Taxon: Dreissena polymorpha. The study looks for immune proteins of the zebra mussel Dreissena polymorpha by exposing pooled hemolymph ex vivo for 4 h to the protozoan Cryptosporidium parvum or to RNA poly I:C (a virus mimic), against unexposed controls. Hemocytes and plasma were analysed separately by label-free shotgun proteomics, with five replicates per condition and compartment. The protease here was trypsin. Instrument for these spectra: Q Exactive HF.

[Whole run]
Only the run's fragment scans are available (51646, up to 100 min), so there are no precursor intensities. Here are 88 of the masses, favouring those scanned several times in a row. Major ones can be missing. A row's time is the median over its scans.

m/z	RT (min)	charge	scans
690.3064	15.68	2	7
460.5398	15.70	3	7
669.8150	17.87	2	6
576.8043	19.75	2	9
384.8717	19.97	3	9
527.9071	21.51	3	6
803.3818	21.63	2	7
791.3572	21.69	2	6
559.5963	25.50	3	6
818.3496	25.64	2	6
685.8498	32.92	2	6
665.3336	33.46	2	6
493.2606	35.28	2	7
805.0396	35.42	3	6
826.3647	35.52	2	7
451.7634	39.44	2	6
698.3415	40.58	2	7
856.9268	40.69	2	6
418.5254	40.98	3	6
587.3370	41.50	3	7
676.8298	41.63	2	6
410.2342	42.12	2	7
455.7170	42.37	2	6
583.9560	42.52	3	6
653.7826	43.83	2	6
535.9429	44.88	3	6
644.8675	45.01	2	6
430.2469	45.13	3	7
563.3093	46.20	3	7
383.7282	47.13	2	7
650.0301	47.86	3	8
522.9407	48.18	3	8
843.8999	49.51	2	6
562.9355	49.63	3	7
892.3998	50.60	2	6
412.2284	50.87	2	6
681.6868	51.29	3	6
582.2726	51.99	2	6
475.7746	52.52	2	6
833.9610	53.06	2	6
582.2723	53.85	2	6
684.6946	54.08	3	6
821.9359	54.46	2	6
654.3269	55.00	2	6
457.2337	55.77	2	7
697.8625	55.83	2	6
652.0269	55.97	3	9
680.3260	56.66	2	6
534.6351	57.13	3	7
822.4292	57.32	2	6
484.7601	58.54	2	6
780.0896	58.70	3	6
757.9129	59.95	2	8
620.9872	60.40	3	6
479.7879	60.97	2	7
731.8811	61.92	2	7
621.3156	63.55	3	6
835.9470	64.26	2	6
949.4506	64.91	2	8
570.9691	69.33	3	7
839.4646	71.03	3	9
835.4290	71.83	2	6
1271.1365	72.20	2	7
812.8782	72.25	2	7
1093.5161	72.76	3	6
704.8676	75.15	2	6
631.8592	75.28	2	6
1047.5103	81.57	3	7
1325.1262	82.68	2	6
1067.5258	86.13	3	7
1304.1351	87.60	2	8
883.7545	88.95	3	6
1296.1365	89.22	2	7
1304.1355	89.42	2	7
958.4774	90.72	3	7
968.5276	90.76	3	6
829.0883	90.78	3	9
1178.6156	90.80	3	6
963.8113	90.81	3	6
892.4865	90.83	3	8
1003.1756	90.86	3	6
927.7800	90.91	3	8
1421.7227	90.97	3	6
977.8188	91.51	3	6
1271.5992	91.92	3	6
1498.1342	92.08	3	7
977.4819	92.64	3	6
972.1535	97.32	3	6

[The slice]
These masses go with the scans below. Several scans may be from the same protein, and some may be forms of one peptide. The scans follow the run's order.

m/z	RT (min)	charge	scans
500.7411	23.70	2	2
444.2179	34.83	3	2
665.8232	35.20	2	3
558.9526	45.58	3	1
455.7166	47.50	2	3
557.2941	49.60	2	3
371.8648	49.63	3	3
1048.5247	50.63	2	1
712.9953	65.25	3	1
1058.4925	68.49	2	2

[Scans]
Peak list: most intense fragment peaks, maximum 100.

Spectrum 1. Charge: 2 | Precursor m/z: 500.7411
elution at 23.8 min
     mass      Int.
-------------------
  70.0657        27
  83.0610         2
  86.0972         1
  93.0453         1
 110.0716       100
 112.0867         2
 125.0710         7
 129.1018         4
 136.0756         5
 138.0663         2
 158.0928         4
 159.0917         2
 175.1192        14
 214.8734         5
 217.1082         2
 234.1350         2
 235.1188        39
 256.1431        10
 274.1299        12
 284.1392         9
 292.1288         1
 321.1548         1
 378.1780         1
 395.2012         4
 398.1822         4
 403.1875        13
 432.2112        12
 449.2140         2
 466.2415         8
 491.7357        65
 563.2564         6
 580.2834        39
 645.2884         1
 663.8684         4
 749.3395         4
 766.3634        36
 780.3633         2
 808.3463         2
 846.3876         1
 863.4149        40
Sequence: HPWNAGYR 99%
Source protein: Vitellogenin domain-containing protein (DPMN_192633, A0A9D4BFA6)
Labelled peaks:
H immonium 110.0716
precursor-H2O(2+) 491.7357
y_7 863.4149
b_2 235.1188
y_5 580.2834
y_6 766.3634
P immonium 70.0657
y_1 175.1192
b_3-H2O 403.1875
y_7(2+) 432.2112
int PW-CO 256.1431
int PW 284.1392
y_4 466.2415
y_5-NH3 563.2564
Y immonium 136.0756
int PWN 398.1822
y_1-NH3 158.0928
y_3 395.2012
y_6-NH3 749.3395
W immonium 159.0917
R-NH3 immonium 112.0867
y_4-NH3 449.2140
b_7-H2O 808.3463
b_2-H2O 217.1082
y_3-NH3 378.1780
b_6-H2O 645.2884
y_2-NH3 321.1548
y_7-NH3 846.3876
int AGY 292.1288

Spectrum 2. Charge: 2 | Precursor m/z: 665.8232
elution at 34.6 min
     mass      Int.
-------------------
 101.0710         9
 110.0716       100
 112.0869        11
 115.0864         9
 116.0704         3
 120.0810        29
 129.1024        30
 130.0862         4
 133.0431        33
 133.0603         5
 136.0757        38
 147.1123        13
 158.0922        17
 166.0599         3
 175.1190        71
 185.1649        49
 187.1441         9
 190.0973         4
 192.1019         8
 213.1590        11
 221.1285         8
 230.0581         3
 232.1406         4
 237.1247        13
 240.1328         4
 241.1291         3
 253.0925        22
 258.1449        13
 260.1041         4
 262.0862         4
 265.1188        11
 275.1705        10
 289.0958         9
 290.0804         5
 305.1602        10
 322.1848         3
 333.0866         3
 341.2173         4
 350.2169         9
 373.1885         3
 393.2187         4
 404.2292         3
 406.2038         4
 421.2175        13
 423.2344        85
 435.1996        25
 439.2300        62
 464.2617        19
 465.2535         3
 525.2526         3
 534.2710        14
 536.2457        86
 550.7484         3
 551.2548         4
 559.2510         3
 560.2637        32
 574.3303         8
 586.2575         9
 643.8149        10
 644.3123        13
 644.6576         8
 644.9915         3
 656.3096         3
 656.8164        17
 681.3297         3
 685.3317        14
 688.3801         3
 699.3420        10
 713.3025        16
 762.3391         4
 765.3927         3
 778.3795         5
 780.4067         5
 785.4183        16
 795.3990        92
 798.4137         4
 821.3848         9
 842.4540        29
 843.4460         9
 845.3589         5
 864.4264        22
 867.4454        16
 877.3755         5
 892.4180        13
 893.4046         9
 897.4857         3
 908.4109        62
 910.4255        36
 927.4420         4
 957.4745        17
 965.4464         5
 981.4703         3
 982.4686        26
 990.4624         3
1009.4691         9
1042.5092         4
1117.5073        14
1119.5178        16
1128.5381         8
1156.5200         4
Sequence: YTRDGSLDTFR 99%
Source protein: Vitellogenin domain-containing protein (DPMN_192633, A0A9D4BFA6)
Labelled peaks:
y_7 795.3990
b_4 536.2457
y_3 423.2344
y_1 175.1190
b_8 908.4109
Y immonium 136.0757
y_8 910.4255
F immonium 120.0810
y_1-NH3 158.0922
precursor-H2O(2+) 656.8164
y_8-H2O 892.4180
b_3 421.2175
a_2 237.1247
int GSL 258.1449
R-NH3 immonium 112.0869
b_2 265.1188
y_2-NH3 305.1602
y_8-NH3 893.4046
a_10 1128.5381
y_7-NH3 778.3795
b_10 1156.5200
int GSL-H2O 240.1328
y_3-NH3 406.2038
y_9-NH3(2+) 525.2526
y_2 322.1848

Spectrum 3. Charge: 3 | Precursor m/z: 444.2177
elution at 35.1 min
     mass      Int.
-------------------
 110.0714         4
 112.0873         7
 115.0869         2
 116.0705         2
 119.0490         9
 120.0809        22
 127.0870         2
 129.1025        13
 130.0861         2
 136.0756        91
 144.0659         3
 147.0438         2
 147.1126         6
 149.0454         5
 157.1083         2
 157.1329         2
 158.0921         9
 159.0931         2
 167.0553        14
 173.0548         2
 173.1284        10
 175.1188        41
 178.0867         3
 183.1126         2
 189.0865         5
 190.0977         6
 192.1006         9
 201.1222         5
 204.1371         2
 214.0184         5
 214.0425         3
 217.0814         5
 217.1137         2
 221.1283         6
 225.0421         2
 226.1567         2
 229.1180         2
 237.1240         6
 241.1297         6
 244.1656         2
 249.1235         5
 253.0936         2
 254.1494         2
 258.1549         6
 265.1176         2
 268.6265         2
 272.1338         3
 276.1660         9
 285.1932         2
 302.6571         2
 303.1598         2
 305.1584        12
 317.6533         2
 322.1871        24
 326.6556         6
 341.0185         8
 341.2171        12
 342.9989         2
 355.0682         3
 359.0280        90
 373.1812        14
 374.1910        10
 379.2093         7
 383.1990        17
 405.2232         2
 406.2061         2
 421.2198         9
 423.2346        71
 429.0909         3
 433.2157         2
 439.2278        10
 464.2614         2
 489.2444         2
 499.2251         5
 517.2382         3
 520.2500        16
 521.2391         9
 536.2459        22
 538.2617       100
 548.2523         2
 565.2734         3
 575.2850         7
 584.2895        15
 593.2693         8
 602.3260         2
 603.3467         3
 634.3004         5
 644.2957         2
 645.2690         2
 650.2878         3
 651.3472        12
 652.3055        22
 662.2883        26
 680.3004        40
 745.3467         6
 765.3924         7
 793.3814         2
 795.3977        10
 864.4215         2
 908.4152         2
The same neutral mass as scan 2, in a different charge state. The peaks in common include that scan's b_2, b_3, b_4, b_8, y_1, y_2, y_3 and y_7.
Sequence: YTRDGSLDTFR 99%
Source protein: Vitellogenin domain-containing protein (DPMN_192633, A0A9D4BFA6)
Labelled peaks:
y_4 538.2617
Y immonium 136.0756
y_3 423.2346
y_1 175.1188
b_6 680.3004
b_6-H2O 662.2883
y_2 322.1871
F immonium 120.0809
b_4 536.2459
a_6 652.3055
y_4-H2O 520.2500
y_10(2+) 584.2895
int TRD 373.1812
y_2-NH3 305.1584
y_5 651.3472
int SL-CO 173.1284
y_7 795.3977
y_1-NH3 158.0921
b_3 421.2198
y_4-NH3 521.2391
b_5 593.2693
y_10-H2O(2+) 575.2850
a_7 765.3924
R-NH3 immonium 112.0873
int TR 258.1549
a_2 237.1240
int TF-CO 221.1283
int DT-CO 189.0865
int TF 249.1235
int DT 217.0814
int SL 201.1222
int RD 272.1338
a_5 565.2734
int SL-H2O 183.1126
b_7 793.3814
y_3-NH3 406.2061
b_8 908.4152
b_2 265.1176
y_1-H2O 157.1083
int DG 173.0548
b_4(2+) 268.6265
int LD 229.1180
y_3-H2O 405.2232

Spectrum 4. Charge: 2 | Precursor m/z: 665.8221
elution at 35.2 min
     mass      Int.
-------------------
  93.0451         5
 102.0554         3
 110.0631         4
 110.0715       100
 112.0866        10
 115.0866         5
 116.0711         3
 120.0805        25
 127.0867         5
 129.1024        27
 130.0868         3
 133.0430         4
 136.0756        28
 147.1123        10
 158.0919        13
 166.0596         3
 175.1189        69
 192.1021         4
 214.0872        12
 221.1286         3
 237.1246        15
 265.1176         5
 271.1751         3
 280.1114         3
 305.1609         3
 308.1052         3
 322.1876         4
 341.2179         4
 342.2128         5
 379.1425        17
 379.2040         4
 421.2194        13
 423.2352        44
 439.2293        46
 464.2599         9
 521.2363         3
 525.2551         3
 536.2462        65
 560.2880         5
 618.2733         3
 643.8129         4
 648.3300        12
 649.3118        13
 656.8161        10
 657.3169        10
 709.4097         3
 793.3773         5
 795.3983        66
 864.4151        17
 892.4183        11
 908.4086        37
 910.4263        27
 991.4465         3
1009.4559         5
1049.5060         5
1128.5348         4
The same neutral mass as scan 3, in a different charge state and at about the same time. The peaks in common include that scan's b_3, b_4, b_7, b_8, y_1, y_2, y_3 and y_7.
Sequence: YTRDGSLDTFR 99%
Source protein: Vitellogenin domain-containing protein (DPMN_192633, A0A9D4BFA6)
Labelled peaks:
y_1 175.1189
y_7 795.3983
b_4 536.2462
y_3 423.2352
b_8 908.4086
Y immonium 136.0756
y_8 910.4263
F immonium 120.0805
a_2 237.1246
y_1-NH3 158.0919
b_3 421.2194
y_8-H2O 892.4183
precursor-H2O(2+)+i 657.3169
R-NH3 immonium 112.0866
precursor-H2O(2+) 656.8161
b_7 793.3773
b_2 265.1176
b_9 1009.4559
y_9-NH3 1049.5060
y_2 322.1876
y_4-NH3 521.2363
b_9-H2O 991.4465
y_9-NH3(2+) 525.2551
y_2-NH3 305.1609

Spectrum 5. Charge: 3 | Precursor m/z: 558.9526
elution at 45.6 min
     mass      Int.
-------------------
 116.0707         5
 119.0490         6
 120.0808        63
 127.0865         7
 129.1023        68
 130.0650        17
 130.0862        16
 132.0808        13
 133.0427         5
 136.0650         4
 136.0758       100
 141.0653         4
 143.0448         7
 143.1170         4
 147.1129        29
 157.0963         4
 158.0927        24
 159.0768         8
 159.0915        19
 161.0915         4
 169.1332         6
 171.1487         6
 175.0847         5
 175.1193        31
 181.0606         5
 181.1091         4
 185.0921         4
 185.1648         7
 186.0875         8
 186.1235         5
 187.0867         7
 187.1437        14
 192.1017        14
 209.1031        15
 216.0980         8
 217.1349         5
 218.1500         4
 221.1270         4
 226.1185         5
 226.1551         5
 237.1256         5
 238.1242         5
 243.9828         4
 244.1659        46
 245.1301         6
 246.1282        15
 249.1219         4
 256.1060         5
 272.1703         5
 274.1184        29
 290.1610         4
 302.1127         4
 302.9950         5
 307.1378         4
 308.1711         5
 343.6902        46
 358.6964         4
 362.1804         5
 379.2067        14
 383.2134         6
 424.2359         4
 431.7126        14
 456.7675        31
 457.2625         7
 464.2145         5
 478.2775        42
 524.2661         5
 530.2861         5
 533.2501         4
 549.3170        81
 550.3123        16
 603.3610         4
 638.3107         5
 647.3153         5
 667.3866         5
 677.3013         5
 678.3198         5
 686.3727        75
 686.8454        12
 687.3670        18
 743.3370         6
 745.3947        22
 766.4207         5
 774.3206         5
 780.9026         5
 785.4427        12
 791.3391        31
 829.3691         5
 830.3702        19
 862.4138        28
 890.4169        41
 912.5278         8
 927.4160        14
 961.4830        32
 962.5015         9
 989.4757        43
Sequence: NAGYRDNVVHAVFGR 99%
Source protein: Vitellogenin domain-containing protein (DPMN_192633, A0A9D4BFA6)
Labelled peaks:
Y immonium 136.0758
y_5 549.3170
y_6 686.3727
F immonium 120.0808
y_6(2+) 343.6902
b_9 989.4757
y_4 478.2775
b_8 890.4169
a_9 961.4830
y_1 175.1193
b_7 791.3391
a_8 862.4138
a_2 158.0927
y_13(2+) 745.3947
int HA 209.1031
y_3 379.2067
y_7 785.4427
b_2 186.0875
b_6 677.3013
int VHA 308.1711
y_3-NH3 362.1804
b_7-NH3 774.3206
y_14(2+) 780.9026
int HA-CO 181.1091

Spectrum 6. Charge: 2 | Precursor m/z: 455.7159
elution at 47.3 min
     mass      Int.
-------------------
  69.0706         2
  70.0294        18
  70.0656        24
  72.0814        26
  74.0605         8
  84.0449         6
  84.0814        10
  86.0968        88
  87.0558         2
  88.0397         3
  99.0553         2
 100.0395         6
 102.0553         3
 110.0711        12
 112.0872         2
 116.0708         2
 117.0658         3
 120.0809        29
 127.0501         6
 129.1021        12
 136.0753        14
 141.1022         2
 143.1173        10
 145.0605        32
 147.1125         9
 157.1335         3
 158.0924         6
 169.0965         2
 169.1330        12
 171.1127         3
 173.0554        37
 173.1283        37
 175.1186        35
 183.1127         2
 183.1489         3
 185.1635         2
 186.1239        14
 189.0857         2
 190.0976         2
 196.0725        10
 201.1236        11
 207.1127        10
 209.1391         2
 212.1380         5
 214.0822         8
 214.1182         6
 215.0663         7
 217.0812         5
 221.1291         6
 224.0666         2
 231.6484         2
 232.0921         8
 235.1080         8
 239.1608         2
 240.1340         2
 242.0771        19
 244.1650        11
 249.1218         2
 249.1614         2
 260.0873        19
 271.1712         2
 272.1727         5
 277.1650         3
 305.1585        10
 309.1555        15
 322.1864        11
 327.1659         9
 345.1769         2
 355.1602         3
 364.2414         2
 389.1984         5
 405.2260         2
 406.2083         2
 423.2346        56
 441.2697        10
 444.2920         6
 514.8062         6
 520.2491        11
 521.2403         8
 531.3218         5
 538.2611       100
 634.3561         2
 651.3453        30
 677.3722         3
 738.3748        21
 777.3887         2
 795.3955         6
Against scan 4, this peptide measures about 420.21 Da lighter. Recurring here: scan 4's y_1, y_2, y_3 and y_7.
Sequence: DGSLDTFR 99%
Source protein: Vitellogenin domain-containing protein (DPMN_192633, A0A9D4BFA6)
Labelled peaks:
y_4 538.2611
L/I immonium 86.0968
y_3 423.2346
b_2 173.0554
int SL-CO 173.1283
y_1 175.1186
a_2 145.0605
y_5 651.3453
F immonium 120.0809
y_6 738.3748
b_3-H2O 242.0771
b_3 260.0873
int SL 201.1236
y_4-H2O 520.2491
y_2 322.1864
y_2-NH3 305.1585
a_3 232.0921
T immonium 74.0605
y_1-NH3 158.0924
y_7 795.3955
int TF-CO 221.1291
int DT 217.0812
y_7-H2O(2+) 389.1984
a_1 88.0397
b_4-H2O 355.1602
R-NH3 immonium 112.0872
y_3-NH3 406.2083
y_3-H2O 405.2260
int SL-H2O 183.1127
y_7-H2O 777.3887
int DT-CO 189.0857
int TF 249.1218

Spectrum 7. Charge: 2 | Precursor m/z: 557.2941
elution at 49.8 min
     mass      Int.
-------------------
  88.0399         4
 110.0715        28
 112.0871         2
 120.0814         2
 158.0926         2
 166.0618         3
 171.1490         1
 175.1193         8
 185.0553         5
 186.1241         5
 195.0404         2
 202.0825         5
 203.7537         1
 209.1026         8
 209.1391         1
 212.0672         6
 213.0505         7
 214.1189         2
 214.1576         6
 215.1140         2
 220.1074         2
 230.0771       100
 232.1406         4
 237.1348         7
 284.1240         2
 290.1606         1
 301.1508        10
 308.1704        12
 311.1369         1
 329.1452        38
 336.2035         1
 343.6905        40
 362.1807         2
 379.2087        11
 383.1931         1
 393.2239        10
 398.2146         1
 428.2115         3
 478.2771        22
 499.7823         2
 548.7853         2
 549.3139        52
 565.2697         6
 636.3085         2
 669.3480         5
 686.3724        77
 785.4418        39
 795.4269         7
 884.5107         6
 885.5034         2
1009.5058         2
Relative to scan 5, the neutral mass is about 561.26 Da lighter. Recurring here: scan 5's y_1, y_3, y_4, y_5, y_6, y_6(2+) and y_7. Shifted by that mass: scan 5's b_7 to 230.0771 (b_2 here), b_8 to 329.1452 (b_3 here), b_9 to 428.2115 (b_4 here).
Sequence: DNVVHAVFGR 99%
Source protein: Vitellogenin domain-containing protein (DPMN_192633, A0A9D4BFA6)
Labelled peaks:
b_2 230.0771
y_6 686.3724
y_5 549.3139
y_6(2+) 343.6905
y_7 785.4418
b_3 329.1452
H immonium 110.0715
y_4 478.2771
int VHA 308.1704
y_3 379.2087
y_7(2+) 393.2239
a_3 301.1508
int HA 209.1026
y_1 175.1193
int VH 237.1348
b_2-NH3 213.0505
y_8 884.5107
b_5 565.2697
b_2-H2O 212.0672
a_2 202.0825
y_6-NH3 669.3480
int NV-CO 186.1241
y_2 232.1406
a_1 88.0399
b_4 428.2115
y_1-NH3 158.0926
y_3-NH3 362.1807
b_6 636.3085
y_2-NH3 215.1140
int NV 214.1189
y_9(2+) 499.7823
F immonium 120.0814
precursor-NH3(2+) 548.7853
R-NH3 immonium 112.0871
b_3-H2O 311.1369
int VH-CO 209.1391
int VVH 336.2035

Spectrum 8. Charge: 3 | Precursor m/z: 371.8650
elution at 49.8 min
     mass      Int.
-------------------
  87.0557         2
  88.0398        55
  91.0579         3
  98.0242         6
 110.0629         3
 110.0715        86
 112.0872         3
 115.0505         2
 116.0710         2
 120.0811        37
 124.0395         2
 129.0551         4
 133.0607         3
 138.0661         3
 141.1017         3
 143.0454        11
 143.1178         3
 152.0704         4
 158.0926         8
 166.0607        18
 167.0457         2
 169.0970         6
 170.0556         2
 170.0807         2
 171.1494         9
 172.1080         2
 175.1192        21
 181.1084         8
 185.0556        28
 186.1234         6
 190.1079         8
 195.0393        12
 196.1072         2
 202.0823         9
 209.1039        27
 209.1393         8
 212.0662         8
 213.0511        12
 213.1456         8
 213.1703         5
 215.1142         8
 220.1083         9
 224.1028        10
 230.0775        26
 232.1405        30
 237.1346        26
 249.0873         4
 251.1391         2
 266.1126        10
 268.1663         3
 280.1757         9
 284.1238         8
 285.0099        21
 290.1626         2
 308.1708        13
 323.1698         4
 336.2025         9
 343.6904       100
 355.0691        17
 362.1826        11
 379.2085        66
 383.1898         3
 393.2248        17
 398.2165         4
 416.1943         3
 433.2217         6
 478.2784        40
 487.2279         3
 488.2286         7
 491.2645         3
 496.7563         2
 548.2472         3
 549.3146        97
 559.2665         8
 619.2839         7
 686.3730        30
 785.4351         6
The same neutral mass as scan 7, at another charge and at about the same time. Recurring here: that scan's y_2, y_3, y_4, y_5, y_6, y_6(2+), y_7 and y_7(2+).
Sequence: DNVVHAVFGR 99%
Source protein: Vitellogenin domain-containing protein (DPMN_192633, A0A9D4BFA6)
Labelled peaks:
y_6(2+) 343.6904
y_5 549.3146
H immonium 110.0715
y_3 379.2085
a_1 88.0398
y_4 478.2784
F immonium 120.0811
y_2 232.1405
y_6 686.3730
int HA 209.1039
b_2 230.0775
int VH 237.1346
y_1 175.1192
y_7(2+) 393.2248
int VHA 308.1708
b_2-NH3 213.0511
y_3-NH3 362.1826
a_2 202.0823
int VVH 336.2025
b_2-H2O 212.0662
y_2-NH3 215.1142
y_1-NH3 158.0926
int VH-CO 209.1393
int HA-CO 181.1084
y_3(2+) 190.1079
b_6-NH3 619.2839
y_7 785.4351
y_9-NH3(2+) 491.2645
b_5-NH3 548.2472
R-NH3 immonium 112.0872
N immonium 87.0557

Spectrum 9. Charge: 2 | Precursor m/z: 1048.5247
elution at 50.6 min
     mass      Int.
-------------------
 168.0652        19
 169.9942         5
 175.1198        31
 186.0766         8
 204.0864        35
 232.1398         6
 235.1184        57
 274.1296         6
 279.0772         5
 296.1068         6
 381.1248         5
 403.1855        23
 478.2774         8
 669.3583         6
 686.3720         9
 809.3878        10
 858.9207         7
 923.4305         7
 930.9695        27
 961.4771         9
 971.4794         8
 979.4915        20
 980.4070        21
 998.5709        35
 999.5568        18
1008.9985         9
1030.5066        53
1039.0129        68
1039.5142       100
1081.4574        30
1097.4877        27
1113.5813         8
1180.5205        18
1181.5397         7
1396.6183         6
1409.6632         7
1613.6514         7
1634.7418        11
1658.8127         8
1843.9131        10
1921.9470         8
Sequence: HPWNAGYRDNVVHAVFGR via the M+1 peak 99%
Source protein: Vitellogenin domain-containing protein (DPMN_192633, A0A9D4BFA6)
Labelled peaks:
precursor-NH3(2+) 1039.5142
precursor-H2O(2+) 1039.0129
b_2 235.1184
y_1 175.1198
b_9 1097.4877
y_16(2+) 930.9695
b_3-H2O 403.1855
y_17(2+) 979.4915
y_16-NH3 1843.9131
b_14(2+) 809.3878
y_6 686.3720
y_10 1113.5813
y_4 478.2774
b_12 1409.6632
b_15(2+) 858.9207
y_2 232.1398

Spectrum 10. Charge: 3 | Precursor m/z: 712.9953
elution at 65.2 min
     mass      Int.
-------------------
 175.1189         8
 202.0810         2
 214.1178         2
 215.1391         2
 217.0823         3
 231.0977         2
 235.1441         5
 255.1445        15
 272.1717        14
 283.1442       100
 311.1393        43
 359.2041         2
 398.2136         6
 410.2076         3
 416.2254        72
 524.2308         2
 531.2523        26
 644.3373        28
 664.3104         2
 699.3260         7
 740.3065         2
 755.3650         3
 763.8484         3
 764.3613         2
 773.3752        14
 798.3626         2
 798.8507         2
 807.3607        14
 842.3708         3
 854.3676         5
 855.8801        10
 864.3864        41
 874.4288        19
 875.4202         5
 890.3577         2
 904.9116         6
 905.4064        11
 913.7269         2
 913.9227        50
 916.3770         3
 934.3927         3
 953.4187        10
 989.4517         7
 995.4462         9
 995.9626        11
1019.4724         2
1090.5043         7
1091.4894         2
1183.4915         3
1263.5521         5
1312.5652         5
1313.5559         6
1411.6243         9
Sequence: FYVNSEATLTDTELDGSPR with a sodium ion in place of a proton (+21.982 Da); the site is not settled 90%
Source protein: Vitellogenin domain-containing protein (DPMN_192633, A0A9D4BFA6)
Labelled peaks:
a_2 283.1442
y_4 416.2254
y_17(2+) 913.9227
b_2 311.1393
y_16(2+) 864.3864
y_6 644.3373
y_5 531.2523
y_8 874.4288
y_2-NH3 255.1445
y_2 272.1717
y_15(2+) 807.3607
y_7 773.3752
y_17-NH3(2+) 905.4064
y_16-NH3(2+) 855.8801
y_18(2+) 995.4462
y_1 175.1189
y_10 1090.5043
y_9 989.4517
y_4-H2O 398.2136
y_17-H2O(2+) 904.9116
b_11 1263.5521
y_14(2+) 763.8484
b_8 934.3927
b_3 410.2076
y_7-H2O 755.3650
int TD 217.0823
b_8-H2O 916.3770
y_15-NH3(2+) 798.8507
y_3 359.2041
int NS 202.0810
y_15-H2O(2+) 798.3626
int TL 215.1391
int TE 231.0977
int VN 214.1178

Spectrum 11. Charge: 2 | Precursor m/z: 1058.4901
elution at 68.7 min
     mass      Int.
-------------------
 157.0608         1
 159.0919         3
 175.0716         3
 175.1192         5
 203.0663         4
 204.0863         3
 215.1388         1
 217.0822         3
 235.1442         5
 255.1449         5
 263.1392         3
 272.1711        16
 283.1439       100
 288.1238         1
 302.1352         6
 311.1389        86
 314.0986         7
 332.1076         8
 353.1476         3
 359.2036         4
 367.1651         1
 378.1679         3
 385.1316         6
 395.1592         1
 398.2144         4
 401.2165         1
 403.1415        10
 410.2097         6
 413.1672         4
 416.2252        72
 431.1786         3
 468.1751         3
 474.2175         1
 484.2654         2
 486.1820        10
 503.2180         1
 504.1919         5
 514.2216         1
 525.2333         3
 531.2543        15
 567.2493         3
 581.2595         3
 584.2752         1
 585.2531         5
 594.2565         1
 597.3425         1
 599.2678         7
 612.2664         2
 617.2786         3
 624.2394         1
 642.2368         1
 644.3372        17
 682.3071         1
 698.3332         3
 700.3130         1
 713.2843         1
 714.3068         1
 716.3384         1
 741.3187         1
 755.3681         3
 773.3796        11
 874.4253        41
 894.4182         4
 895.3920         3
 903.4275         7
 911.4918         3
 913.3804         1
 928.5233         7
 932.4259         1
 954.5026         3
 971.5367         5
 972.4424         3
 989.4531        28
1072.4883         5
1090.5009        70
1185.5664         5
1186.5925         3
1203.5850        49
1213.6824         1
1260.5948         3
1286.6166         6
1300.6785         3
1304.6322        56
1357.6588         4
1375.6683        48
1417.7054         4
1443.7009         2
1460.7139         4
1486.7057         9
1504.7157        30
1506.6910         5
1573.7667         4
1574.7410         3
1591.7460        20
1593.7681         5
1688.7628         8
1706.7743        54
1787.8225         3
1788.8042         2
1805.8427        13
Against scan 10, this peptide measures about 21.00 Da lighter. Recurring here: scan 10's y_3, y_4, y_5, y_6, y_7, y_8, y_9 and y_10. Shifted by that mass, divided by the ion's charge: that scan's y_17(2+) to 903.4275.
Sequence: FYVN[Deamidated]SEATLTDTELDGSPR 99%
Source protein: Vitellogenin domain-containing protein (DPMN_192633, A0A9D4BFA6)
Labelled peaks:
a_2 283.1439
b_2 311.1389
y_4 416.2252
y_10 1090.5009
y_12 1304.6322
y_16 1706.7743
y_11 1203.5850
y_13 1375.6683
y_8 874.4253
y_14 1504.7157
y_9 989.4531
y_15 1591.7460
y_6 644.3372
y_2 272.1711
y_5 531.2543
y_17 1805.8427
y_7 773.3796
y_14-H2O 1486.7057
int N[Deamidated]SE 332.1076
y_16-H2O 1688.7628
int N[Deamidated]SE-H2O 314.0986
y_17(2+) 903.4275
b_3 410.2097
int VN[Deamidated]S 302.1352
y_12-H2O 1286.6166
y_1 175.1192
y_2-NH3 255.1449
int YV-CO 235.1442
y_10-H2O 1072.4883
y_11-H2O 1185.5664
y_13-H2O 1357.6588
y_17-H2O(2+) 894.4182
int N[Deamidated]S 203.0663
y_4-H2O 398.2144
y_3 359.2036
int VN[Deamidated]SE 431.1786
int YV 263.1392
int N[Deamidated]S-CO 175.0716
int YVN[Deamidated] 378.1679
b_4 525.2333
y_17-H2O 1787.8225
int SE 217.0822
y_7-H2O 755.3681
b_8-H2O 895.3920
b_5 612.2664
y_17-NH3 1788.8042
int TL 215.1388
y_5-NH3 514.2216
b_5-H2O 594.2565
a_5 584.2752

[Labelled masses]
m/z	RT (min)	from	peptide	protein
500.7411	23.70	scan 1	HPWNAGYR	Vitellogenin domain-containing protein (A0A9D4BFA6)
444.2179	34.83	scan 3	YTRDGSLDTFR	Vitellogenin domain-containing protein (A0A9D4BFA6)
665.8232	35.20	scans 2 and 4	YTRDGSLDTFR	Vitellogenin domain-containing protein (A0A9D4BFA6)
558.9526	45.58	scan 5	NAGYRDNVVHAVFGR	Vitellogenin domain-containing protein (A0A9D4BFA6)
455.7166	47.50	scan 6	DGSLDTFR	Vitellogenin domain-containing protein (A0A9D4BFA6)
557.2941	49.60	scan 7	DNVVHAVFGR	Vitellogenin domain-containing protein (A0A9D4BFA6)
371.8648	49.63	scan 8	DNVVHAVFGR	Vitellogenin domain-containing protein (A0A9D4BFA6)
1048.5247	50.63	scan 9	HPWNAGYRDNVVHAVFGR via the M+1 peak	Vitellogenin domain-containing protein (A0A9D4BFA6)
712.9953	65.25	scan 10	FYVNSEATLTDTELDGSPR, carrying a sodium ion in place of a proton (+21.982 Da) at an undetermined site	Vitellogenin domain-containing protein (A0A9D4BFA6)
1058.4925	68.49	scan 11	FYVN[Deamidated]SEATLTDTELDGSPR	Vitellogenin domain-containing protein (A0A9D4BFA6)

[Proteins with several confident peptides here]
- Scans 1, 2, 3, 4, 5, 6, 7, 8, 9, 10 and 11: 7 peptides of Vitellogenin domain-containing protein (DPMN_192633, A0A9D4BFA6). These scans cover residues 1481-1498 and 1505-1534 of its 1555 residues.